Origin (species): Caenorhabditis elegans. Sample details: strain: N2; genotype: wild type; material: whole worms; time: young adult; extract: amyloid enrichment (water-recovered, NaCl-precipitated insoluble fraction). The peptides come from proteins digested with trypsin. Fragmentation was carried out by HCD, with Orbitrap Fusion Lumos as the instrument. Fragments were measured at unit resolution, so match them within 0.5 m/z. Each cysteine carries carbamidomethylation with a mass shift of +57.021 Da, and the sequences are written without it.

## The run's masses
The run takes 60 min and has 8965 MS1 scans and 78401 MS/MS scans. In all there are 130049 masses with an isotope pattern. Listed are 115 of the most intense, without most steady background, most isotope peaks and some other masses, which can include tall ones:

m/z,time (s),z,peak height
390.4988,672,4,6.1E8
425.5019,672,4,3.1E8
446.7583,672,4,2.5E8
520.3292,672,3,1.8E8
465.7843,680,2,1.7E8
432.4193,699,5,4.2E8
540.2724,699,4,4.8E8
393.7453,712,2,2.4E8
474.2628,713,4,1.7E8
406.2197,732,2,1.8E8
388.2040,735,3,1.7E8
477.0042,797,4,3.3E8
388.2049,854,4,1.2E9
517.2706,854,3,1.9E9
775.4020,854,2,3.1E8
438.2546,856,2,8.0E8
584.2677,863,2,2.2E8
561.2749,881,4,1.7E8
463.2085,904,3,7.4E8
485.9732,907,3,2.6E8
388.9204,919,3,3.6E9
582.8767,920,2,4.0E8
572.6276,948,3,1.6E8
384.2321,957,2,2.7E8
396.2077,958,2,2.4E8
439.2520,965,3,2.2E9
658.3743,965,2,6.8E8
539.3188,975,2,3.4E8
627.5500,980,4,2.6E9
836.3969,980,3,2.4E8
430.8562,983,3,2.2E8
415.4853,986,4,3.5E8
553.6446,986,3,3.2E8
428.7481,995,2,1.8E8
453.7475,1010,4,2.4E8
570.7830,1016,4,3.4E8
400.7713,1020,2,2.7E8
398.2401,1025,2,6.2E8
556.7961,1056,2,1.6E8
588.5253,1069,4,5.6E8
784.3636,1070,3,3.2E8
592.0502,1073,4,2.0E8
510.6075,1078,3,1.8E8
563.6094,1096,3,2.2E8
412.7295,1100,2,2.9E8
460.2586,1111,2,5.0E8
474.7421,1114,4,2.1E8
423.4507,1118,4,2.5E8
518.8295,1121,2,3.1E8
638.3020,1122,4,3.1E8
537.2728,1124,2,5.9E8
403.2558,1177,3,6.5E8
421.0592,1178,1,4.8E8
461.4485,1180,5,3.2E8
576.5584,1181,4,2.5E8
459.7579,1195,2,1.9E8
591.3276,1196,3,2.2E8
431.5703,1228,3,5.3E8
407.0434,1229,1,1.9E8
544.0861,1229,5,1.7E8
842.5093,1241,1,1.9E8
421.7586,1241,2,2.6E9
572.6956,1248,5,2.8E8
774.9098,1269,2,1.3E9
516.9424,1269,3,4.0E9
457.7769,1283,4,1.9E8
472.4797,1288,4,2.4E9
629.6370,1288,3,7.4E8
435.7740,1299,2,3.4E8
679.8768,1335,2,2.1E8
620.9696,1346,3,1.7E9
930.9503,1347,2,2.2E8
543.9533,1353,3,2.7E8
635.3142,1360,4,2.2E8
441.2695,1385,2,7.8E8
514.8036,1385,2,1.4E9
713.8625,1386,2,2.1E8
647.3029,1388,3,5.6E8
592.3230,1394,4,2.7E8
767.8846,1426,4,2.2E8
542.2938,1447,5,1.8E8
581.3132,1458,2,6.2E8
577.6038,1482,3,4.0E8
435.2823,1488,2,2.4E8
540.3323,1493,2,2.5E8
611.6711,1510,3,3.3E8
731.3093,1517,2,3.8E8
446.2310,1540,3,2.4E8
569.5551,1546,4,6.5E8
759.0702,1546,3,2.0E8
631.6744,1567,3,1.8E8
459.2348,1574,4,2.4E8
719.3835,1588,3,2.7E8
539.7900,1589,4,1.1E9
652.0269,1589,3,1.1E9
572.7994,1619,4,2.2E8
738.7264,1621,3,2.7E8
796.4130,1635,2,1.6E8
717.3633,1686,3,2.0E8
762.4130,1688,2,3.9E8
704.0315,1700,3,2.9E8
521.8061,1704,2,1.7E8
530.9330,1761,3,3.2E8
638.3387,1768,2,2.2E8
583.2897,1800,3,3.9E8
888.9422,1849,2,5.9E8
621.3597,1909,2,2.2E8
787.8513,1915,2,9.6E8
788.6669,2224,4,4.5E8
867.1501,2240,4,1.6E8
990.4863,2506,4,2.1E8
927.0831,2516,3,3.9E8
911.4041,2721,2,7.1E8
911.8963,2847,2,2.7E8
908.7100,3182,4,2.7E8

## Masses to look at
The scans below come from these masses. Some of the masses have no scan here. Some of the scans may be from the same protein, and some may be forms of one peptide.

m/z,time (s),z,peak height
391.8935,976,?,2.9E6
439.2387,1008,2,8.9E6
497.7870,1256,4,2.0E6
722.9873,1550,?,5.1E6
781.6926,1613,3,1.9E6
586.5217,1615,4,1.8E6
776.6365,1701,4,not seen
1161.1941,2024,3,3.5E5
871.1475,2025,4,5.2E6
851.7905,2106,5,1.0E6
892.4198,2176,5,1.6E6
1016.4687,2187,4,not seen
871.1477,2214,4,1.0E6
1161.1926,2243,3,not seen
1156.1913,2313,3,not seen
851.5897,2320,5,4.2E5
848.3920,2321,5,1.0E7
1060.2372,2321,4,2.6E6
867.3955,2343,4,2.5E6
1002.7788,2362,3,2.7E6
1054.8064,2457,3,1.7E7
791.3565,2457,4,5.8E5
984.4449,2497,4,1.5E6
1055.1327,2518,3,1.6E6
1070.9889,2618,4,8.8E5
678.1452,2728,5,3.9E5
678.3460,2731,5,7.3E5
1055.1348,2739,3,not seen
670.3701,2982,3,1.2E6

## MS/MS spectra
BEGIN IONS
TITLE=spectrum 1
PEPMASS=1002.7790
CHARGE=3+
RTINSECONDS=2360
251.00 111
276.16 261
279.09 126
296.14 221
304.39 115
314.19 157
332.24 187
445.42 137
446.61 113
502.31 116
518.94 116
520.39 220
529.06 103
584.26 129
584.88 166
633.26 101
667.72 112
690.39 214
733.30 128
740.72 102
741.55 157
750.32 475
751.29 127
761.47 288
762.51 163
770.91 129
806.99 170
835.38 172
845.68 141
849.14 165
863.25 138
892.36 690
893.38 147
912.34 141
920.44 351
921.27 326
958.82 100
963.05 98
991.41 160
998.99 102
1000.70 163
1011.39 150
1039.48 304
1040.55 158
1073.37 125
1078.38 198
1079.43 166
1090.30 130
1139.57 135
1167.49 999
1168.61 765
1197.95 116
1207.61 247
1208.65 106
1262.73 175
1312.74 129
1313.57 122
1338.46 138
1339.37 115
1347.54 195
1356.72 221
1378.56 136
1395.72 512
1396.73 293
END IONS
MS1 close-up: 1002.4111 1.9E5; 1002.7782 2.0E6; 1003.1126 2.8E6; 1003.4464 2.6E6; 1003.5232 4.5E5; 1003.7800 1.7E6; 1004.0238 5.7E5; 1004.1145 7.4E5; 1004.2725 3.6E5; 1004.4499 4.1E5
Peaks accounted for:
| m/z | ion |
|---|---|
| 276.16 | a(2) |
| 279.09 | y(2)-NH3 |
| 296.14 | y(2) |
| 520.39 | b(8)++ |
| 584.26 | b(9)++ |
| 690.39 | b(5) |
| 750.32 | y(6) |
| 751.29 | y(6) isotope |
| 761.47 | b(6) |
| 762.51 | b(6) isotope |
| 835.38 | b(14)++ |
| 892.36 | b(7) |
| 893.38 | b(7) isotope |
| 920.44 | y(8) |
| 991.41 | y(9) |
| 1039.48 | b(8) |
| 1040.55 | b(8) isotope |
| 1078.38 | y(10) |
| 1079.43 | y(10) isotope |
| 1139.57 | a(9) |
| 1167.49 | b(9) |
| 1168.61 | b(9) isotope |
| 1207.61 | y(11) |
| 1208.65 | y(11) isotope |
| 1312.74 | b(23)++ |
| 1338.46 | y(12) |
| 1339.37 | y(12) isotope |
| 1378.56 | y(13)-NH3 |
| 1395.72 | y(13) |
| 1396.73 | y(13) isotope |
Leading candidate: FRCPEAMFQPSFLGMESAGIHETSYN
ID confidence: 99%

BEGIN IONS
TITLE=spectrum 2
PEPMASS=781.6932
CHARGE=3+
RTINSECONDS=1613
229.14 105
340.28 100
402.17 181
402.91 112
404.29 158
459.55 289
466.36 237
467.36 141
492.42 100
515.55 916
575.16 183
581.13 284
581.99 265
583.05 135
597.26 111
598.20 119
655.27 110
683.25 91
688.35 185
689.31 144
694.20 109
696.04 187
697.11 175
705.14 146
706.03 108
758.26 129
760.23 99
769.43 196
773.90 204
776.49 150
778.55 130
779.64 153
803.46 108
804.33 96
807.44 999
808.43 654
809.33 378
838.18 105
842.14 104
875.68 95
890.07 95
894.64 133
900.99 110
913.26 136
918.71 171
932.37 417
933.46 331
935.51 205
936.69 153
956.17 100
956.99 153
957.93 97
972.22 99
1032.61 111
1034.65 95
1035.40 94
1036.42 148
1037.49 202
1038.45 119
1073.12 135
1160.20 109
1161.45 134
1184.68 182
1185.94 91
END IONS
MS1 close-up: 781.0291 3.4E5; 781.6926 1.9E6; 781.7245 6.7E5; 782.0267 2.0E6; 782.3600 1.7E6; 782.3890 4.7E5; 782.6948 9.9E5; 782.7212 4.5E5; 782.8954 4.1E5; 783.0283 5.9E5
Peaks accounted for:
| m/z | ion |
|---|---|
| 402.17 | b(7)++ |
| 404.29 | y(6)++ |
| 466.36 | y(3) |
| 515.55 | b(9)++ |
| 575.16 | b(5) |
| 597.26 | y(4) |
| 688.35 | b(6) |
| 705.14 | b(12)++ |
| 803.46 | b(7) |
| 807.44 | y(6) |
| 808.43 | y(6) isotope |
| 932.37 | b(8) |
| 935.51 | y(7) |
| 936.69 | y(7) isotope |
| 1036.42 | y(8) |
Leading candidate: HGHNELDEPMFTQPLMYQR
ID confidence: 99%

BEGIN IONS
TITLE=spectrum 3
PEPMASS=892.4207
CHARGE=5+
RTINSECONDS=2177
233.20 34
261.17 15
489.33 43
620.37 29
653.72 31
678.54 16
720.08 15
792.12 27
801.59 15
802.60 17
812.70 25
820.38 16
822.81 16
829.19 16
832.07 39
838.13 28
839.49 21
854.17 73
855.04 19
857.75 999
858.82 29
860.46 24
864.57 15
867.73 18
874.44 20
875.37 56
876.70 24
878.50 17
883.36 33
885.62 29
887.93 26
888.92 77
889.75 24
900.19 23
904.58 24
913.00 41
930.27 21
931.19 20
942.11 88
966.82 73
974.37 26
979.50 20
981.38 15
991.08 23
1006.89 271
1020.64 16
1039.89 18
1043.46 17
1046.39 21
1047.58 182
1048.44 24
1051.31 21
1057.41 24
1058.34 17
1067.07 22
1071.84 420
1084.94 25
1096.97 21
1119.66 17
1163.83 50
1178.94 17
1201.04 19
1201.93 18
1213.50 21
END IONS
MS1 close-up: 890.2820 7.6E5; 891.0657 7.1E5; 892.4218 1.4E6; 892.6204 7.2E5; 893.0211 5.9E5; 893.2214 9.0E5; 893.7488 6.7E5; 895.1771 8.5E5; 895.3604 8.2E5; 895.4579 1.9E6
Peaks accounted for:
| m/z | ion |
|---|---|
| 489.33 | y(3) |
| 942.11 | y(16)++ |
Leading candidate: SSPYCTDVGRVVGCPIFHVNVDDPEAVMHVCNVAADWRK with an M+1 precursor
ID confidence: 85%
Other possibilities: another sequence or form (15%)

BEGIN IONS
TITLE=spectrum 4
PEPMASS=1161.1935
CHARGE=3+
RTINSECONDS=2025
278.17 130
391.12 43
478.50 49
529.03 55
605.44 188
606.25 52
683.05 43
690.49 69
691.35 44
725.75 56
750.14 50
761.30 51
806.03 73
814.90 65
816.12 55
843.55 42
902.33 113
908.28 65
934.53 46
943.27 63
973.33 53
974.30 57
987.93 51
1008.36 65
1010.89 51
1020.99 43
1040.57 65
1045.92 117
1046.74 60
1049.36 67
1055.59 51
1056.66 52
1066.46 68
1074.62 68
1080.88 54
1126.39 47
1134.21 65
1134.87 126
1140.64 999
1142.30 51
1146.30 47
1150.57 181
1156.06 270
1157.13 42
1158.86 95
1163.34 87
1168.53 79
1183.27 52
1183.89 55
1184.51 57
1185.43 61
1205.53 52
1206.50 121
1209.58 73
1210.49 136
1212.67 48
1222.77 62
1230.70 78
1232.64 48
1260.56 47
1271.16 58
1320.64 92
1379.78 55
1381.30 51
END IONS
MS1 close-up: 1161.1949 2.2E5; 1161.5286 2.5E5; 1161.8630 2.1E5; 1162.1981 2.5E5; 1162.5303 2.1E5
Peaks accounted for:
| m/z | ion |
|---|---|
| 278.17 | y(2) |
| 391.12 | y(3) |
| 605.44 | y(10)++ |
| 761.30 | b(6) |
| 1209.58 | y(10) |
| 1320.64 | b(23)++ |
| 1379.78 | y(12) |
Leading candidate: FRCPEAM[+15.9949]FQPSFLGMESAGIHETSYNSIMK
ID confidence: 85%
Other possibilities: FRCPEAMFQPSFLGM[+15.9949]ESAGIHETSYNSIMK (15%)

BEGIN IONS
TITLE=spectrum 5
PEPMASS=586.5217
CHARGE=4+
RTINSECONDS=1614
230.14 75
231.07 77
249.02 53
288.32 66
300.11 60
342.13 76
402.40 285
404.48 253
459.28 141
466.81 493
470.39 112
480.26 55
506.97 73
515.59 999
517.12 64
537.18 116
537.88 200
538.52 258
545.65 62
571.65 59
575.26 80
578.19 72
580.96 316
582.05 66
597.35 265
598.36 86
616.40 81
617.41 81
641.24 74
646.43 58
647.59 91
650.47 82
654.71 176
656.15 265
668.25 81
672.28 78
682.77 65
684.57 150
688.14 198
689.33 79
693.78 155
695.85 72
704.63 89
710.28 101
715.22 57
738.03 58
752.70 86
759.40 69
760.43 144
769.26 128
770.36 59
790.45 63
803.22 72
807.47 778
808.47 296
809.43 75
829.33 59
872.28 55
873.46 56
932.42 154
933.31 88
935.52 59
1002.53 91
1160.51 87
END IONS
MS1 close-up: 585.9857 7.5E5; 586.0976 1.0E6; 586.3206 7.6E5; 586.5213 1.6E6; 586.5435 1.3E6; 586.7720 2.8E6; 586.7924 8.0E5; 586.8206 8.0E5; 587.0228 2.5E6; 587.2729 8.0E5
The same neutral mass as scan 2, in a different charge state and at about the same time. Shared peaks include that scan's b(7), b(7)++, b(8), b(9)++, y(4), y(6), y(6)++ and y(7).
Peaks accounted for:
| m/z | ion |
|---|---|
| 288.32 | b(5)++ |
| 402.40 | b(7)++ |
| 404.48 | y(6)++ |
| 466.81 | b(8)++ |
| 470.39 | b(12)+++ |
| 515.59 | b(9)++ |
| 575.26 | b(5) |
| 580.96 | b(10)++ |
| 597.35 | y(4) |
| 598.36 | y(4) isotope |
| 654.71 | b(11)++ |
| 695.85 | b(12)-H2O++ |
| 704.63 | b(12)++ |
| 710.28 | y(5) |
| 769.26 | b(13)++ |
| 790.45 | y(6)-NH3 |
| 803.22 | b(7) |
| 807.47 | y(6) |
| 808.47 | y(6) isotope |
| 932.42 | b(8) |
| 933.31 | b(8) isotope |
| 935.52 | y(7) |
| 1160.51 | b(10) |
Leading candidate: HGHNELDEPMFTQPLMYQR
ID confidence: 99%

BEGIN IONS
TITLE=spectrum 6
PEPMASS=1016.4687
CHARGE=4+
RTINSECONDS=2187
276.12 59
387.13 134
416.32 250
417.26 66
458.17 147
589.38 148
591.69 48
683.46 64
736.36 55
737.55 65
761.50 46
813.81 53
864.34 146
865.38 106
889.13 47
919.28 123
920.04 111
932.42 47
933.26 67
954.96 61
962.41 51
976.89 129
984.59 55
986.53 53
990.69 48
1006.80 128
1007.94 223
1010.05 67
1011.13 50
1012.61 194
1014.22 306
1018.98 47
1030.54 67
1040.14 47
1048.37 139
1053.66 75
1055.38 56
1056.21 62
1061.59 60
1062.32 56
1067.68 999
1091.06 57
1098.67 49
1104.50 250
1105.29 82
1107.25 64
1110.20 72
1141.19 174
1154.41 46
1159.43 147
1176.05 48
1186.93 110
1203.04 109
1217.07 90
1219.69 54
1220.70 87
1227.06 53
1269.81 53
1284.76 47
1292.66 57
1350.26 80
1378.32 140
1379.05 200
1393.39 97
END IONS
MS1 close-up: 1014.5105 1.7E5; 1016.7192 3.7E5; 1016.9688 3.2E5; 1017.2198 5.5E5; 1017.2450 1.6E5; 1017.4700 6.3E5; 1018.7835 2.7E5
Peaks accounted for:
| m/z | ion |
|---|---|
| 387.13 | b(3) |
| 416.32 | y(3) |
| 417.26 | y(3) isotope |
| 458.17 | b(4) |
| 589.38 | b(5) |
| 736.36 | b(6) |
| 864.34 | b(7) |
| 919.28 | y(7) or y(24)+++ |
| 1048.37 | b(9) |
| 1176.05 | y(20)++ |
| 1219.69 | y(21)++ |
| 1378.32 | y(24)++ |
Leading candidate: CPEAMFQPSFLGMESAGIHETSYNSIMKCDIDIRK
ID confidence: 90%

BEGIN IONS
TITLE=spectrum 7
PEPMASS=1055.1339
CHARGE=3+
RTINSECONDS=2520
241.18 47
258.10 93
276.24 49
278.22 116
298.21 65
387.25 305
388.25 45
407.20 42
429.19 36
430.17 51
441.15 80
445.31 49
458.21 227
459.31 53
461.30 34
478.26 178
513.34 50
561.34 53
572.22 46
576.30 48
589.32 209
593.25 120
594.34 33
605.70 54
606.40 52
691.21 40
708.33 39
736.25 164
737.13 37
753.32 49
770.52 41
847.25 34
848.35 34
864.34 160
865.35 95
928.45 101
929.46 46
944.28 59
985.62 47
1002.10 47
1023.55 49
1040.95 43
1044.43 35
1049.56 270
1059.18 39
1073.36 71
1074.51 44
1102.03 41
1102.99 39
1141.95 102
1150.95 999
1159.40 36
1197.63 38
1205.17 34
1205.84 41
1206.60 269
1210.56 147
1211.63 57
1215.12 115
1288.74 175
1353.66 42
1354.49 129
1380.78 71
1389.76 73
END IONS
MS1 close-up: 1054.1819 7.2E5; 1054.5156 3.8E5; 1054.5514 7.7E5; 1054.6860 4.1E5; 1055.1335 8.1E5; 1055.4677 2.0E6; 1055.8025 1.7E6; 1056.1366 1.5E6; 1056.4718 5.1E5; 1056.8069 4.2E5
Compared with scan 6, the neutral mass is about 899.47 Da lighter. Shared peaks include that scan's b(3), b(4), b(5), b(6) and b(7). Shifted by that mass, divided by the ion's charge: that scan's y(24)++ to 928.45 (y(17)++ here).
Peaks accounted for:
| m/z | ion |
|---|---|
| 258.10 | b(2) |
| 278.22 | y(2) |
| 387.25 | b(3) |
| 388.25 | b(3) isotope |
| 458.21 | b(4) |
| 459.31 | b(4) isotope |
| 461.30 | y(4)-NH3 |
| 478.26 | y(4) |
| 576.30 | y(5)-NH3 |
| 589.32 | b(5) |
| 593.25 | y(5) |
| 594.34 | y(5) isotope |
| 736.25 | b(6) |
| 737.13 | b(6) isotope |
| 847.25 | b(7)-NH3 |
| 864.34 | b(7) |
| 865.35 | b(7) isotope |
| 928.45 | y(17)++ |
| 1073.36 | y(9) |
| 1074.51 | y(9) isotope |
| 1141.95 | y(21)-H2O++ or y(21)-NH3++ |
| 1150.95 | y(21)++ |
| 1210.56 | y(10) |
| 1211.63 | y(10) isotope |
| 1353.66 | y(24)++ |
Leading candidate: CPEAMFQPSFLGMESAGIHETSYN[+0.9840]SIMK
ID confidence: 98%

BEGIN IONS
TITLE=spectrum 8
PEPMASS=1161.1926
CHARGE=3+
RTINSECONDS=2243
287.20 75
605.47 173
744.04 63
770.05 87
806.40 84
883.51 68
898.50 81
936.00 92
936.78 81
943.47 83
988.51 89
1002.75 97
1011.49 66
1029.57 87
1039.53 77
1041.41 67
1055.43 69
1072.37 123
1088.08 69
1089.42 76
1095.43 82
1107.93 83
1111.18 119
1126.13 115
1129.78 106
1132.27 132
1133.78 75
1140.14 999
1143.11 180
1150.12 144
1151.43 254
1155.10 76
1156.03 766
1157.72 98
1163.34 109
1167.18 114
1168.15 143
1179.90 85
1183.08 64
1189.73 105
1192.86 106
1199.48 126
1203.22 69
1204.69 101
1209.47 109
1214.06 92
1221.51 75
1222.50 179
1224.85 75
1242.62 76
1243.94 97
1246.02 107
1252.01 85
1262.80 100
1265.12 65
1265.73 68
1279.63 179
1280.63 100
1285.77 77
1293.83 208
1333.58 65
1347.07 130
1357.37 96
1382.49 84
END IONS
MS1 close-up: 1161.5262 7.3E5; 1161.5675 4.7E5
Peaks accounted for:
| m/z | ion |
|---|---|
| 287.20 | b(2)-NH3 |
| 605.47 | y(16)+++ or y(10)++ |
| 806.40 | b(13)++ |
| 898.50 | y(16)-H2O++ |
| 936.00 | y(17)++ |
| 943.47 | y(8) |
| 1039.53 | b(8) |
| 1055.43 | y(9)-NH3 |
| 1072.37 | y(9) |
| 1155.10 | prec-H2O+++ |
| 1209.47 | y(10) |
| 1222.50 | y(22)++ |
| 1333.58 | b(11)-H2O |
Leading candidate: FRCPEAMFQPSFLGM[+15.9949]ESAGIHETSYNSIMK
ID confidence: 40%
Other possibilities: FRCPEAM[+15.9949]FQPSFLGMESAGIHETSYNSIMK (20%); another sequence or form (40%)

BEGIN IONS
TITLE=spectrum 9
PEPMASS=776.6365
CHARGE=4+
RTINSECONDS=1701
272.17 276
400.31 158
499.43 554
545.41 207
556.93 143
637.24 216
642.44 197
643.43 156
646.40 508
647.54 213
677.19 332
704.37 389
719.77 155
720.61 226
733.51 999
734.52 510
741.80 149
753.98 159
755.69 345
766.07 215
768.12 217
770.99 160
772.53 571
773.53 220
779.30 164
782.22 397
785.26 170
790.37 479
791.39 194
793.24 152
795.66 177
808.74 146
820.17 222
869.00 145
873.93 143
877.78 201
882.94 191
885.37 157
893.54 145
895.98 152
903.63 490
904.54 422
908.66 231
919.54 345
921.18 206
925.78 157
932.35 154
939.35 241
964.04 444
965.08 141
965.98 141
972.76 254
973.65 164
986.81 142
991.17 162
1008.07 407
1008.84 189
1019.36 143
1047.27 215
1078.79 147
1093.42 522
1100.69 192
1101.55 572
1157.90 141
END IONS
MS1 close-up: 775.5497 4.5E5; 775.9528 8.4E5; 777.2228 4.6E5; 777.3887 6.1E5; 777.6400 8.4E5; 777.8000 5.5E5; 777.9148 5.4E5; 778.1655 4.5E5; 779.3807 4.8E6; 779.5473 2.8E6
Peaks accounted for:
| m/z | ion |
|---|---|
| 272.17 | y(2) |
| 400.31 | y(3) |
| 499.43 | y(4) |
| 545.41 | b(9)++ |
| 646.40 | y(5) |
| 647.54 | y(5) isotope |
| 677.19 | b(6) |
| 733.51 | y(6) |
| 734.52 | y(6) isotope |
| 779.30 | y(13)++ |
| 790.37 | b(7) |
| 791.39 | b(7) isotope |
| 903.63 | b(8) |
| 908.66 | y(15)++ |
| 919.54 | y(7) |
| 972.76 | y(16)++ |
| 1008.07 | y(17)++ |
| 1093.42 | b(19)++ |
| 1157.90 | y(19)++ |
Leading candidate: KYQGAEILWAQEEHKNMGAWSFVQPR
ID confidence: 99%

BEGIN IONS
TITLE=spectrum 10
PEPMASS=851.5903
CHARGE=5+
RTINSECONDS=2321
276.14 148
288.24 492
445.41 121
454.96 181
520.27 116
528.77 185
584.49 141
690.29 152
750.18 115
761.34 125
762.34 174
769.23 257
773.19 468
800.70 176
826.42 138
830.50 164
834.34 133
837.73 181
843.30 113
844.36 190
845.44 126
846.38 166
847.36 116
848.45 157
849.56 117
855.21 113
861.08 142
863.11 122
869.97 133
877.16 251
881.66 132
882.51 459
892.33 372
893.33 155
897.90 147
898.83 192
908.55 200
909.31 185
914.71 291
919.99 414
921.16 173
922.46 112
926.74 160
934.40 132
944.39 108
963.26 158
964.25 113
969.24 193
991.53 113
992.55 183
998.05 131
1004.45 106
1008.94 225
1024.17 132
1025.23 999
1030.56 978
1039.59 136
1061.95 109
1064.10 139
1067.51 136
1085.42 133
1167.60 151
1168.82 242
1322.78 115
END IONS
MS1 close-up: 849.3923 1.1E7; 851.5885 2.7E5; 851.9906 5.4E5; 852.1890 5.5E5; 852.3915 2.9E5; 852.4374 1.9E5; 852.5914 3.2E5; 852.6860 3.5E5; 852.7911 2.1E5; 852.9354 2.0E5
Compared with scan 1, the neutral mass is about 1247.60 Da heavier. Recurring here: that scan's b(5), b(6), b(7), b(8), b(8)++, b(9) and b(9)++.
Peaks accounted for:
| m/z | ion |
|---|---|
| 276.14 | a(2) |
| 288.24 | y(2) |
| 520.27 | b(8)++ |
| 584.49 | b(9)++ |
| 690.29 | b(5) |
| 750.18 | b(12)++ |
| 761.34 | b(6) |
| 892.33 | b(7) |
| 893.33 | b(7) isotope |
| 908.55 | b(15)++ |
| 1039.59 | b(8) |
| 1167.60 | b(9) |
Leading candidate: FRCPEAMFQPSFLGM[+15.9949]ESAGIHETSYNSIMKCDIDIR
ID confidence: 80%
Other possibilities: FRCPEAMFQPSFLGMESAGIHETSYNSIM[+15.9949]KCDIDIR (10%)

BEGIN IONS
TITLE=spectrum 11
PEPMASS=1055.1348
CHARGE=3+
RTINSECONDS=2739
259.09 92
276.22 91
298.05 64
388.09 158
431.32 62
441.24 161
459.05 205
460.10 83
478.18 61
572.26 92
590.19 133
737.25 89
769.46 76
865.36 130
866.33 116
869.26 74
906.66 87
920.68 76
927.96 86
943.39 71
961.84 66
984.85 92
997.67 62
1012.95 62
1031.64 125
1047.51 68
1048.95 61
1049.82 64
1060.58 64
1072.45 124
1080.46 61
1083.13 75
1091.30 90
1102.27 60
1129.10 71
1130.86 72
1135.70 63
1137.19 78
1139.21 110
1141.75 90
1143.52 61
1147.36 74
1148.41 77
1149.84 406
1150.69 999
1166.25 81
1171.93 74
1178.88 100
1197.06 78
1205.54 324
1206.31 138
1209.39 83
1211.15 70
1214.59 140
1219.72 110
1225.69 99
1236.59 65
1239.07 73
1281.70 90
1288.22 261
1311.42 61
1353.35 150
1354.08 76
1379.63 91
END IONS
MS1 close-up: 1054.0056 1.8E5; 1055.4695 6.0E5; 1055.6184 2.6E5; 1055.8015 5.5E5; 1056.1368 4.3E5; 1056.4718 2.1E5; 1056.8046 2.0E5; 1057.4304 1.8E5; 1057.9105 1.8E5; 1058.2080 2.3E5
Peaks accounted for: -
Leading candidate: not identified

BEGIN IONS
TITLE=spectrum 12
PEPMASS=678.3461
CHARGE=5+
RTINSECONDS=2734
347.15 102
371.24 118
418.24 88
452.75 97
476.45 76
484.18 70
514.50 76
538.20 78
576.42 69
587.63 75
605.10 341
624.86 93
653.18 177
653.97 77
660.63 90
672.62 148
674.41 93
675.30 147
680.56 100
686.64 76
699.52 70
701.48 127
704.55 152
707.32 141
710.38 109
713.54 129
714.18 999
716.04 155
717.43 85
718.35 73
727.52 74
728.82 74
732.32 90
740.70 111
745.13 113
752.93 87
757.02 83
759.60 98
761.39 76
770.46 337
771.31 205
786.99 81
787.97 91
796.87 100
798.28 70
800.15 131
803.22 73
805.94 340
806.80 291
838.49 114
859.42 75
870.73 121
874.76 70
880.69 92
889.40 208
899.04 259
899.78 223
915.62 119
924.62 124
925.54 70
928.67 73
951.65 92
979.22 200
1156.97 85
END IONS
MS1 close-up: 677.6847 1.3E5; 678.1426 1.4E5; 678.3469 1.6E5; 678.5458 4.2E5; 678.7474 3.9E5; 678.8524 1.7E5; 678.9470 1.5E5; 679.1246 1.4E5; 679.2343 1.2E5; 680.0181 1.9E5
Peaks accounted for:
| m/z | ion |
|---|---|
| 371.24 | b(3)-NH3 |
| 476.45 | y(8)++ |
| 484.18 | b(4)-NH3 |
| 576.42 | y(10)++ |
| 605.10 | y(11)++ |
| 653.18 | y(18)+++ |
| 680.56 | b(11)++ |
| 710.38 | y(6) |
| 714.18 | y(13)++ |
| 716.04 | b(12)++ |
| 770.46 | y(14)++ |
| 805.94 | y(15)++ |
| 838.49 | y(7) |
| 870.73 | y(16)++ |
| 899.04 | y(17)++ |
| 915.62 | b(16)-H2O++ |
| 924.62 | b(16)++ |
| 951.65 | y(8) |
| 979.22 | y(18)++ |
Leading candidate: QQMLKDNSLDWACGEALAFGSLLKEGIHVR with an M+1 precursor
ID confidence: 85%
Other possibilities: another sequence or form (15%)

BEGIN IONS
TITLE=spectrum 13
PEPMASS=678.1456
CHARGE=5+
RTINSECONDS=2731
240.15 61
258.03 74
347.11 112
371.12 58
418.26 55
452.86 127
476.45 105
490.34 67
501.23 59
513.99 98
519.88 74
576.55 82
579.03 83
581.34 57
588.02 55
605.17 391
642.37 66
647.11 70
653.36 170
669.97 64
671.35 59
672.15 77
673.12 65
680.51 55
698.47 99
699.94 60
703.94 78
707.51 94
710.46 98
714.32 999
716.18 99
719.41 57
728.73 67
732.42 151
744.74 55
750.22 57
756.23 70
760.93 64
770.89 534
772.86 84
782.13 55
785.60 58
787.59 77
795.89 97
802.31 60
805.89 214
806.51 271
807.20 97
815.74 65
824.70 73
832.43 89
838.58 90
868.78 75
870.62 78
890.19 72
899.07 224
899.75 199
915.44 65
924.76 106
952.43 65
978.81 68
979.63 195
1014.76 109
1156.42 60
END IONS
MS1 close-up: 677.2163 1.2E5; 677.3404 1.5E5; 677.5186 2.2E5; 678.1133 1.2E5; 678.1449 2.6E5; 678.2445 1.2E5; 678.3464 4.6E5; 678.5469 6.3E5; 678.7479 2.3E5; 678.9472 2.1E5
Peaks accounted for:
| m/z | ion |
|---|---|
| 240.15 | b(2)-NH3 |
| 371.12 | b(3)-NH3 |
| 476.45 | y(8)++ |
| 501.23 | b(4) |
| 576.55 | y(10)++ |
| 581.34 | y(5) |
| 605.17 | y(11)++ |
| 653.36 | y(18)+++ |
| 680.51 | b(11)++ |
| 710.46 | y(6) |
| 714.32 | y(13)++ |
| 770.89 | y(14)++ |
| 795.89 | b(13)++ |
| 805.89 | y(15)++ |
| 838.58 | y(7) |
| 870.62 | y(16)++ |
| 899.07 | y(17)++ |
| 924.76 | b(16)++ |
| 1014.76 | y(19)++ |
Leading candidate: QQMLKDNSLDWACGEALAFGSLLKEGIHVR
ID confidence: 99%

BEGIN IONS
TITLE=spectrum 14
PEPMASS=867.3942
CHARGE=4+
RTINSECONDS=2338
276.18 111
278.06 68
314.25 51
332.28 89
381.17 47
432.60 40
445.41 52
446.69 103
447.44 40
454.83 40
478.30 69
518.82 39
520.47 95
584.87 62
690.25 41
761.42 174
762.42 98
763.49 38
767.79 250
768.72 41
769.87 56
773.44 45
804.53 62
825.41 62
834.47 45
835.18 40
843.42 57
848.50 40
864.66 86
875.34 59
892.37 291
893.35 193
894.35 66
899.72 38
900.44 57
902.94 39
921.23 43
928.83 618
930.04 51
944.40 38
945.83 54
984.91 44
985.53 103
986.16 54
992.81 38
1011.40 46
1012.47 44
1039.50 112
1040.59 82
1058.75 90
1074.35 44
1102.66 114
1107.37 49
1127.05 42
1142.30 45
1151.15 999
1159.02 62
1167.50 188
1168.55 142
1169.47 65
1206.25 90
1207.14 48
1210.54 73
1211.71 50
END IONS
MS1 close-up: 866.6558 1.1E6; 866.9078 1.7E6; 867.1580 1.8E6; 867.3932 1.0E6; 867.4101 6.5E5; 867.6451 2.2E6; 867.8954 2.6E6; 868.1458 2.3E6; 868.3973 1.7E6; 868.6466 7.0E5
Relative to scan 7, the neutral mass is about 303.17 Da heavier. Recurring here: scan 7's y(2), y(4), y(10) and y(17)++. Moved by the same mass: that scan's b(3) to 690.25 (b(5) here), b(4) to 761.42 (b(6) here), b(5) to 892.37 (b(7) here), b(6) to 1039.50 (b(8) here), b(7) to 1167.50 (b(9) here).
Peaks accounted for:
| m/z | ion |
|---|---|
| 276.18 | a(2) |
| 278.06 | y(2) |
| 381.17 | b(6)++ |
| 446.69 | b(7)++ |
| 478.30 | y(4) |
| 520.47 | b(8)++ |
| 690.25 | b(5) |
| 761.42 | b(6) |
| 762.42 | b(6) isotope |
| 767.79 | y(21)+++ |
| 769.87 | y(14)++ |
| 834.47 | y(15)++ |
| 843.42 | y(7) |
| 875.34 | b(7)-NH3 |
| 892.37 | b(7) |
| 893.35 | b(7) isotope |
| 928.83 | y(17)++ |
| 944.40 | y(8) |
| 984.91 | y(18)++ |
| 1039.50 | b(8) |
| 1040.59 | b(8) isotope |
| 1058.75 | y(19)++ |
| 1167.50 | b(9) |
| 1168.55 | b(9) isotope |
| 1210.54 | y(10) |
| 1211.71 | y(10) isotope |
Leading candidate: FRCPEAMFQPSFLGMESAGIHETSYN[+0.9840]SIMK
ID confidence: 95%

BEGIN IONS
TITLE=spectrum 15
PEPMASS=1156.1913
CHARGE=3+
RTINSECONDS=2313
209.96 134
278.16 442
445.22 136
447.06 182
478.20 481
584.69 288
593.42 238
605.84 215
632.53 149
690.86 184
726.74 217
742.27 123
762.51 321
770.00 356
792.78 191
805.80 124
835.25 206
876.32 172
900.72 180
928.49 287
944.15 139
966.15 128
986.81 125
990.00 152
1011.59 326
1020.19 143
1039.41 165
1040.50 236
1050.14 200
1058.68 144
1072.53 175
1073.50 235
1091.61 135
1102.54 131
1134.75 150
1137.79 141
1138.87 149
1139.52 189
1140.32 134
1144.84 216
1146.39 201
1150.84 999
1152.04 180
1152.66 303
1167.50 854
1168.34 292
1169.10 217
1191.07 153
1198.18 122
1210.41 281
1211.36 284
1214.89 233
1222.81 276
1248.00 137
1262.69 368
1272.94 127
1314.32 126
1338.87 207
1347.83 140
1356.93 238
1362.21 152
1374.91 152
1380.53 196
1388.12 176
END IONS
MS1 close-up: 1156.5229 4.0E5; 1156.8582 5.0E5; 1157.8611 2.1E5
Same neutral mass as scan 14, in a different charge state and at about the same time. Recurring here: scan 14's b(8), b(9), y(2), y(4), y(10), y(14)++, y(17)++ and y(19)++.
Peaks accounted for:
| m/z | ion |
|---|---|
| 278.16 | y(2) |
| 478.20 | y(4) |
| 593.42 | y(5) |
| 605.84 | y(10)++ |
| 690.86 | y(12)++ |
| 770.00 | y(14)++ |
| 900.72 | b(15)++ |
| 928.49 | y(17)++ |
| 1039.41 | b(8) |
| 1058.68 | y(19)++ |
| 1072.53 | b(19)++ |
| 1073.50 | y(9) |
| 1139.52 | a(9) |
| 1167.50 | b(9) |
| 1168.34 | b(9) isotope |
| 1210.41 | y(10) |
| 1214.89 | y(22)++ |
Leading candidate: FRCPEAMFQPSFLGMESAGIHETSYN[+0.9840]SIMK
ID confidence: 98%

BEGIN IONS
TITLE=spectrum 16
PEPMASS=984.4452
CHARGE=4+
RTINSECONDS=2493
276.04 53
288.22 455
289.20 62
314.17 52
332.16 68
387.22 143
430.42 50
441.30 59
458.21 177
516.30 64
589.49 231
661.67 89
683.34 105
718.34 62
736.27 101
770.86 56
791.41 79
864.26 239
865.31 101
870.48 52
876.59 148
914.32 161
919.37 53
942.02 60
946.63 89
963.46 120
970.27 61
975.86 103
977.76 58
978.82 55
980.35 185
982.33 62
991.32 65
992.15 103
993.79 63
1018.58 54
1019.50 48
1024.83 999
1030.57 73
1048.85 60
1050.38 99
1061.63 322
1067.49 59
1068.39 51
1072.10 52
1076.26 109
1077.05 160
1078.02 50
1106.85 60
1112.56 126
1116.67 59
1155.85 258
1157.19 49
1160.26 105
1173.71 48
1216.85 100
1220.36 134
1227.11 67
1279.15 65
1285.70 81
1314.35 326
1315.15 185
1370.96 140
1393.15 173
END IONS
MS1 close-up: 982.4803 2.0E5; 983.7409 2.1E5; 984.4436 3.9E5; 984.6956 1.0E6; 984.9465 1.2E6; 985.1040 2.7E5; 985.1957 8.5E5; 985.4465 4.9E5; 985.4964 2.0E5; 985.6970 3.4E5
Relative to scan 6, the neutral mass is about 128.09 Da lighter. The peaks in common include scan 6's b(3), b(4), b(6) and b(7). Shifted by that mass, divided by the ion's charge: that scan's y(3) to 288.22 (y(2) here), y(21)++ to 1155.85 (y(20)++ here), y(24)++ to 1314.35 (y(23)++ here).
Peaks accounted for:
| m/z | ion |
|---|---|
| 288.22 | y(2) |
| 387.22 | b(3) |
| 458.21 | b(4) |
| 516.30 | y(4) |
| 736.27 | b(6) |
| 791.41 | y(6) |
| 864.26 | b(7) |
| 865.31 | b(7) isotope |
| 876.59 | y(23)+++ |
| 914.32 | y(24)+++ |
| 919.37 | y(7) |
| 963.46 | y(25)+++ |
| 980.35 | prec-H2O++++ |
| 1024.83 | y(27)+++ |
| 1050.38 | y(8) |
| 1155.85 | y(20)++ |
| 1216.85 | b(32)+++ |
| 1220.36 | y(21)++ |
| 1285.70 | y(22)++ |
| 1314.35 | y(23)++ |
| 1370.96 | y(24)++ |
Leading candidate: CPEAMFQPSFLGMESAGIHETSYNSIMKCDIDIR
ID confidence: 99%

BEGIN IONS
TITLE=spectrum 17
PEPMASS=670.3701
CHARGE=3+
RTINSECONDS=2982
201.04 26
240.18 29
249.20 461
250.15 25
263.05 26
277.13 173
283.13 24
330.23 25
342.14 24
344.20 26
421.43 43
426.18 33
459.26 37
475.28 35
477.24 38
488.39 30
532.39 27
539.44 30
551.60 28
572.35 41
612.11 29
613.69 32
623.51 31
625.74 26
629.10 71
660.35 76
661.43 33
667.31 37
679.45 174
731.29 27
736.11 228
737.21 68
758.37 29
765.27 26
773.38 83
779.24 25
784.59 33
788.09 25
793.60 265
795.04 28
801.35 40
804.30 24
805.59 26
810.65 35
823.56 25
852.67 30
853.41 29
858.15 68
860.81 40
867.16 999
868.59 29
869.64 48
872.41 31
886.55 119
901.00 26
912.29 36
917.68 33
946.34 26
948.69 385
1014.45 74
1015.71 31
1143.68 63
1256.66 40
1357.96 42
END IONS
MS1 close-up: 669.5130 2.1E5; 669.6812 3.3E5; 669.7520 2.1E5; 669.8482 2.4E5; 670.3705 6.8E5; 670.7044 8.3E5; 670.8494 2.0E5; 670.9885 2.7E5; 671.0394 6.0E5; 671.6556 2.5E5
Peaks accounted for:
| m/z | ion |
|---|---|
| 249.20 | a(2) |
| 277.13 | b(2) |
| 532.39 | y(4) |
| 629.10 | y(10)++ |
| 660.35 | y(5) |
| 661.43 | y(5) isotope |
| 679.45 | y(11)++ |
| 736.11 | y(12)++ |
| 773.38 | y(6) |
| 793.60 | y(13)++ |
| 867.16 | y(14)++ |
| 886.55 | y(7) |
| 948.69 | y(15)++ |
| 1143.68 | y(9) |
| 1256.66 | y(10) |
Leading candidate: LYFDITLEKLIQRDEL
ID confidence: 99%

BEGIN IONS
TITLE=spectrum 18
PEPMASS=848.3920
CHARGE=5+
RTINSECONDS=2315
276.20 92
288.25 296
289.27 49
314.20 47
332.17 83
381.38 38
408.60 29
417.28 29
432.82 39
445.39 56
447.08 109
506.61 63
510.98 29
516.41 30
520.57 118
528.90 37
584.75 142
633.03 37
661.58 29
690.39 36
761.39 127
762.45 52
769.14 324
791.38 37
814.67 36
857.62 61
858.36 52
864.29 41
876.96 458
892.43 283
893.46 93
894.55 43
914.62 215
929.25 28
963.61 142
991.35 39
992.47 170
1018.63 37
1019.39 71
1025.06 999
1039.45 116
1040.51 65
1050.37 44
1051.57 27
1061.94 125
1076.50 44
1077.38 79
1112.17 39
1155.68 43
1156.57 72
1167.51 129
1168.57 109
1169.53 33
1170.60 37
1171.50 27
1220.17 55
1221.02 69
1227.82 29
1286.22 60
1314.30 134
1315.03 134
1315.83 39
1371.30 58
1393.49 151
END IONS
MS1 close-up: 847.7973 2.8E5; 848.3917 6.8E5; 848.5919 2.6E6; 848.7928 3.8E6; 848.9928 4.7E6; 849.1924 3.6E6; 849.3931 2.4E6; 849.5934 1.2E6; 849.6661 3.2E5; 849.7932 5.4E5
Against scan 16, this peptide measures about 303.17 Da heavier. Shared peaks include scan 16's y(2), y(4), y(6), y(20)++, y(21)++ and y(23)++. Shifted by that mass: scan 16's b(3) to 690.39 (b(5) here), b(4) to 761.39 (b(6) here), b(6) to 1039.45 (b(8) here), b(7) to 1167.51 (b(9) here).
Peaks accounted for:
| m/z | ion |
|---|---|
| 276.20 | a(2) |
| 288.25 | y(2) |
| 381.38 | b(6)++ |
| 447.08 | b(7)++ or b(3)-NH3 |
| 516.41 | y(4) |
| 520.57 | b(8)++ |
| 584.75 | b(9)++ |
| 690.39 | b(5) |
| 761.39 | b(6) |
| 762.45 | b(6) isotope |
| 791.38 | y(6) |
| 892.43 | b(7) |
| 893.46 | b(7) isotope |
| 992.47 | y(26)+++ |
| 1039.45 | b(8) |
| 1040.51 | b(8) isotope |
| 1076.50 | y(18)++ |
| 1112.17 | y(19)++ |
| 1155.68 | y(20)++ |
| 1167.51 | b(9) |
| 1168.57 | b(9) isotope |
| 1220.17 | y(21)++ |
| 1314.30 | y(23)++ |
Leading candidate: FRCPEAMFQPSFLGMESAGIHETSYNSIMKCDIDIR
ID confidence: 99%

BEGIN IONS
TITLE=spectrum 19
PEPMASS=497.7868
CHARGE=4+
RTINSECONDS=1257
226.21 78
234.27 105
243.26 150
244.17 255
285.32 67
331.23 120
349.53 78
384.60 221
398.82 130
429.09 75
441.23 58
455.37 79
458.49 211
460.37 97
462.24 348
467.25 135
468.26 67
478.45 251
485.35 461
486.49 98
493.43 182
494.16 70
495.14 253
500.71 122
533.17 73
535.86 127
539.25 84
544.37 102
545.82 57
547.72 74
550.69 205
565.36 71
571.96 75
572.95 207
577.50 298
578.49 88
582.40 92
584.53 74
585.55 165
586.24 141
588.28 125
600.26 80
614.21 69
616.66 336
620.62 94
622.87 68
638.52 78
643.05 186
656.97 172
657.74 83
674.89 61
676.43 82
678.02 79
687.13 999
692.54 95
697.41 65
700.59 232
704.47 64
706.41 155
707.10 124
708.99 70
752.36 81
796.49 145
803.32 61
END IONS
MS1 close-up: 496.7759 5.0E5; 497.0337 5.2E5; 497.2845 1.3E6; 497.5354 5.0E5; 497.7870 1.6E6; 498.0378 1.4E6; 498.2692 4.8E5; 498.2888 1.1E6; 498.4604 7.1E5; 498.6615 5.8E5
Peaks accounted for:
| m/z | ion |
|---|---|
| 243.26 | b(4)++ |
| 244.17 | y(2) |
| 285.32 | b(2) |
| 331.23 | y(3) |
| 460.37 | y(4)-H2O |
| 478.45 | y(4) |
| 485.35 | b(4) |
| 486.49 | b(4) isotope |
| 572.95 | b(9)++ |
| 577.50 | y(5) |
| 578.49 | y(5) isotope |
| 616.66 | b(5) |
| 638.52 | y(11)++ |
| 656.97 | b(11)++ |
| 676.43 | y(6) |
| 687.13 | y(12)++ |
| 803.32 | y(14)++ |
Leading candidate: RQVTMPFRKPAVVFSPK
ID confidence: 99%

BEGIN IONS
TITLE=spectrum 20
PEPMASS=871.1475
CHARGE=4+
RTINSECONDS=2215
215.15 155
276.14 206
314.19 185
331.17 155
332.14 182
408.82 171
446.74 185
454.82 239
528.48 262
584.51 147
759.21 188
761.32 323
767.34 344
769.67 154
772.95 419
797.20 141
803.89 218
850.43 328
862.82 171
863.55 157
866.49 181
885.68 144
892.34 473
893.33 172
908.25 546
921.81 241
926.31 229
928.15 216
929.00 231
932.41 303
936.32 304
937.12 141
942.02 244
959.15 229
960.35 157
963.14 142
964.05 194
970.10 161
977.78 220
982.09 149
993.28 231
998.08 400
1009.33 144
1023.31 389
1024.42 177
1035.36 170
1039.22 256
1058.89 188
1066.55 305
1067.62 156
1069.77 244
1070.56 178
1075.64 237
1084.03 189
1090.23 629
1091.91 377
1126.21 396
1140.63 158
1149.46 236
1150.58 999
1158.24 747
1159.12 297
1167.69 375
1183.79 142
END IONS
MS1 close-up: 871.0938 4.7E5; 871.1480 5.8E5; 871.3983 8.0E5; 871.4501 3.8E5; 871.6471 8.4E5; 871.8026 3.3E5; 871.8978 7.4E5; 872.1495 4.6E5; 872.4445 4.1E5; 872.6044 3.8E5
Compared with scan 14, this peptide measures about 15.01 Da heavier. Shared peaks include scan 14's b(6), b(7), b(7)++ and b(9). Shifted by that mass, divided by the ion's charge: scan 14's y(17)++ to 936.32.
Peaks accounted for:
| m/z | ion |
|---|---|
| 276.14 | a(2) or y(2)-H2O |
| 446.74 | b(7)++ |
| 584.51 | b(9)++ |
| 761.32 | b(6) |
| 892.34 | b(7) |
| 893.33 | b(7) isotope |
| 936.32 | y(17)++ |
| 1158.24 | y(21)++ |
| 1167.69 | b(9) |
Leading candidate: FRCPEAMFQPSFLGMESAGIHETSYNSIM[+15.9949]K
ID confidence: 55%
Other possibilities: FRCPEAMFQPSFLGM[+15.9949]ESAGIHETSYNSIMK (5%); another sequence or form (40%)

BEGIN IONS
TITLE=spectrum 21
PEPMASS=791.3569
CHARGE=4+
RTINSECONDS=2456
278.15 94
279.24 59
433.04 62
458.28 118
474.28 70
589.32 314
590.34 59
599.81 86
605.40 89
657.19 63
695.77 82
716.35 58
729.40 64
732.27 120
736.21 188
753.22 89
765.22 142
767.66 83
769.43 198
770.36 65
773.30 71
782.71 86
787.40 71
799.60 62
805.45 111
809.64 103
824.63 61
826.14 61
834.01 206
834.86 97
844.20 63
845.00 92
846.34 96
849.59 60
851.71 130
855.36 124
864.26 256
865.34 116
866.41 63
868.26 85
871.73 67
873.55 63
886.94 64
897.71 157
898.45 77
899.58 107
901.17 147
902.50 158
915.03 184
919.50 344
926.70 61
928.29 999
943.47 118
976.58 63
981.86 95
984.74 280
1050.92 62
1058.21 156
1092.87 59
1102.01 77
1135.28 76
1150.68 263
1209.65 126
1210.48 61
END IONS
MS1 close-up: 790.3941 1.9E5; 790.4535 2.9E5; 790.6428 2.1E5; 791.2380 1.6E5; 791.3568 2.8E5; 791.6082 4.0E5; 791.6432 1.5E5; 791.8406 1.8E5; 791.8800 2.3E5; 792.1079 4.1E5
Relative to scan 7, the neutral mass is about 0.98 Da lighter. Recurring here: that scan's b(4), b(5), b(6), b(7), y(2) and y(17)++.
Peaks accounted for:
| m/z | ion |
|---|---|
| 278.15 | y(2) |
| 458.28 | b(4) |
| 589.32 | b(5) |
| 590.34 | b(5) isotope |
| 605.40 | y(10)++ |
| 736.21 | b(6) |
| 769.43 | y(14)++ |
| 834.01 | y(15)++ |
| 846.34 | b(7)-H2O |
| 864.26 | b(7) |
| 865.34 | b(7) isotope |
| 899.58 | y(16)++ |
| 928.29 | y(17)++ |
| 943.47 | y(8) |
| 984.74 | y(18)++ |
| 1058.21 | y(19)++ |
| 1209.65 | y(10) |
| 1210.48 | y(10) isotope |
Leading candidate: CPEAMFQPSFLGMESAGIHETSYNSIMK
ID confidence: 99%

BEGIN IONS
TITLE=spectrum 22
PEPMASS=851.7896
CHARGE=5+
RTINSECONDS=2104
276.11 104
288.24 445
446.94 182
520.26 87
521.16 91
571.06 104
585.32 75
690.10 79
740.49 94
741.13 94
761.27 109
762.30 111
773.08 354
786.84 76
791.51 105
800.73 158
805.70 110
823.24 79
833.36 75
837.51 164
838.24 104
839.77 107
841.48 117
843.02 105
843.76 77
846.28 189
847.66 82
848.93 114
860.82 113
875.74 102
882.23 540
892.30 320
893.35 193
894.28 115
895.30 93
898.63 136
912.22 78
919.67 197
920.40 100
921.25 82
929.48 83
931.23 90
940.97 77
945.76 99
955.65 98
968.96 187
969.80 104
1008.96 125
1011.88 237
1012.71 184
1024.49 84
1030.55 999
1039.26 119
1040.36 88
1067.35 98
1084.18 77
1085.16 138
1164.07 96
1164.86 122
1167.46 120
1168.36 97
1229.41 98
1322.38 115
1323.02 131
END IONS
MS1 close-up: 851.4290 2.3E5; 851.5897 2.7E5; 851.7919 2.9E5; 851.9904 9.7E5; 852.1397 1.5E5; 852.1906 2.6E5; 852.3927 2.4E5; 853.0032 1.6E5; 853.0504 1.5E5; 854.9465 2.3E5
Peaks accounted for:
| m/z | ion |
|---|---|
| 276.11 | a(2) |
| 288.24 | y(2) |
| 446.94 | b(7)++ |
| 520.26 | b(8)++ |
| 690.10 | b(5) |
| 761.27 | b(6) |
| 773.08 | y(12)++ |
| 791.51 | y(6) |
| 882.23 | y(23)+++ |
| 892.30 | b(7) |
| 893.35 | b(7) isotope |
| 919.67 | y(7) or y(24)+++ |
| 968.96 | y(25)+++ |
| 1030.55 | y(27)+++ |
| 1039.26 | b(8) |
| 1040.36 | b(8) isotope |
| 1085.16 | y(18)++ |
| 1164.07 | y(20)++ |
| 1167.46 | b(9) |
| 1168.36 | b(9) isotope |
| 1323.02 | y(23)++ |
Leading candidate: FRCPEAMFQPSFLGMESAGIHETSYN[+0.9840]SIM[+15.9949]KCDIDIR
ID confidence: 45%
Other possibilities: FRCPEAMFQPSFLGMESAGIHETSYNSIM[+15.9949]KCDIDIR with an M+1 precursor (25%); another sequence or form (30%)

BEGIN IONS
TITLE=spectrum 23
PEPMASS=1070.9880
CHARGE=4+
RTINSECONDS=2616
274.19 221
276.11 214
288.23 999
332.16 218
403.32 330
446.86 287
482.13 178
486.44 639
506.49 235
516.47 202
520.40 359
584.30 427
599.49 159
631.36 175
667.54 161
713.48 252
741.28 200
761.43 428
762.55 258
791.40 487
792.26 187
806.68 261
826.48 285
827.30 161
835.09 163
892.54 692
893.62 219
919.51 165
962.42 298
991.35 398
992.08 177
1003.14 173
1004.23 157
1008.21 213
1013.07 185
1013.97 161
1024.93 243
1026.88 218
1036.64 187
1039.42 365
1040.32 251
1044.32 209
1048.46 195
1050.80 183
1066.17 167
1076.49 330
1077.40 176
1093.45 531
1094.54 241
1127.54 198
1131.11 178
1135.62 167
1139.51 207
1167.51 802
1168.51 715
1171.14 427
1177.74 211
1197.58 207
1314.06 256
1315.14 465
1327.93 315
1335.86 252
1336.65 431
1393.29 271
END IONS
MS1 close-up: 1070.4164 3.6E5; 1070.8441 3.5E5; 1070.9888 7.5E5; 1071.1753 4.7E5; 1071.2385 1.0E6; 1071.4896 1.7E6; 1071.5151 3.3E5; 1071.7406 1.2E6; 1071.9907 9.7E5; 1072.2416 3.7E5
Relative to scan 18, the neutral mass is about 43.00 Da heavier. Recurring here: scan 18's b(7), b(8), b(8)++, b(9), b(9)++, y(2), y(4) and y(6). Moved by the same mass, divided by the ion's charge: scan 18's y(23)++ to 1335.86.
Peaks accounted for:
| m/z | ion |
|---|---|
| 276.11 | a(2) |
| 288.23 | y(2) |
| 403.32 | y(3) |
| 446.86 | b(7)++ |
| 516.47 | y(4) |
| 520.40 | b(8)++ |
| 584.30 | b(9)++ |
| 631.36 | y(5) |
| 761.43 | b(6) |
| 762.55 | b(6) isotope |
| 791.40 | y(6) |
| 792.26 | y(6) isotope |
| 806.68 | b(13)++ |
| 835.09 | b(14)++ |
| 892.54 | b(7) |
| 893.62 | b(7) isotope |
| 962.42 | y(7) |
| 1013.07 | y(16)++ |
| 1039.42 | b(8) |
| 1040.32 | b(8) isotope |
| 1044.32 | b(18)++ |
| 1093.45 | y(8) |
| 1094.54 | y(8) isotope |
| 1139.51 | a(9) |
| 1167.51 | b(9) |
| 1168.51 | b(9) isotope |
| 1197.58 | b(21)++ |
| 1335.86 | y(23)++ |
Leading candidate: FRCPEAMFQPSFLGMESAGIHETSYNSIMK[+43.0058]CDIDIR
ID confidence: 90%

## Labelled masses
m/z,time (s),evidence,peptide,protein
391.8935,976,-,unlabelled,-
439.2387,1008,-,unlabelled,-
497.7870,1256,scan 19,RQVTMPFRKPAVVFSPK,ogdh-1
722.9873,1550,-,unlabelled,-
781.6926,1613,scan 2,HGHNELDEPMFTQPLMYQR,ogdh-1
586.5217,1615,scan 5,HGHNELDEPMFTQPLMYQR,ogdh-1
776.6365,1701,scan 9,KYQGAEILWAQEEHKNMGAWSFVQPR,ogdh-1
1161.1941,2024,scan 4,FRCPEAM[+15.9949]FQPSFLGMESAGIHETSYNSIMK (site uncertain),act-1
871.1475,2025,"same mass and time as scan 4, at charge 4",FRCPEAM[+15.9949]FQPSFLGMESAGIHETSYNSIMK (site uncertain),act-1
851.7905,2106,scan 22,FRCPEAMFQPSFLGMESAGIHETSYN[+0.9840]SIM[+15.9949]KCDIDIR (only a guess),"act-1, if the peptide is right"
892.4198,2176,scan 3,SSPYCTDVGRVVGCPIFHVNVDDPEAVMHVCNVAADWRK with an M+1 precursor,ogdh-1
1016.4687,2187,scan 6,CPEAMFQPSFLGMESAGIHETSYNSIMKCDIDIRK,act-1
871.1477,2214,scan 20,FRCPEAMFQPSFLGMESAGIHETSYNSIM[+15.9949]K (uncertain),"act-1, if the peptide is right"
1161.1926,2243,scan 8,FRCPEAMFQPSFLGM[+15.9949]ESAGIHETSYNSIMK (only a guess),"act-1, if the peptide is right"
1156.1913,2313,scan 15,FRCPEAMFQPSFLGMESAGIHETSYN[+0.9840]SIMK,act-1
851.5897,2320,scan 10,FRCPEAMFQPSFLGM[+15.9949]ESAGIHETSYNSIMKCDIDIR (site uncertain),act-1
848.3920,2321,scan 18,FRCPEAMFQPSFLGMESAGIHETSYNSIMKCDIDIR,act-1
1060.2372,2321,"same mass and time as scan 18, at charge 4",FRCPEAMFQPSFLGMESAGIHETSYNSIMKCDIDIR,act-1
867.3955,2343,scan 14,FRCPEAMFQPSFLGMESAGIHETSYN[+0.9840]SIMK,act-1
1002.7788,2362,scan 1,FRCPEAMFQPSFLGMESAGIHETSYN,act-1
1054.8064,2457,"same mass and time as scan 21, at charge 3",CPEAMFQPSFLGMESAGIHETSYNSIMK,act-1
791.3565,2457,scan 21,CPEAMFQPSFLGMESAGIHETSYNSIMK,act-1
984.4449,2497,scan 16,CPEAMFQPSFLGMESAGIHETSYNSIMKCDIDIR,act-1
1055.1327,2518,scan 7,CPEAMFQPSFLGMESAGIHETSYN[+0.9840]SIMK,act-1
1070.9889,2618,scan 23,FRCPEAMFQPSFLGMESAGIHETSYNSIMK[+43.0058]CDIDIR,act-1
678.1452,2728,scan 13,QQMLKDNSLDWACGEALAFGSLLKEGIHVR,ogdh-1
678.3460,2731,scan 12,QQMLKDNSLDWACGEALAFGSLLKEGIHVR with an M+1 precursor,ogdh-1
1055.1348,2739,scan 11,unlabelled,-
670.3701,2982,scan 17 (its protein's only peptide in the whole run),LYFDITLEKLIQRDEL,fkb-5 (rests on one peptide)

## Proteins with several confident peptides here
- Scans 1, 4, 6, 7, 10, 14, 15, 16, 18, 21 and 23: 6 peptides of Actin-1 (act-1, P0DM41). These scans cover residues 256-292 of its 376 residues. Scans 8, 20 and 22 may belong here too.
- Scans 2, 3, 5, 9, 12, 13 and 19: 5 peptides of 2-oxoglutarate dehydrogenase, mitochondrial (ogdh-1, O61199). These scans cover residues 461-499, 515-533, 643-672, 846-862 and 949-974 of its 1029 residues.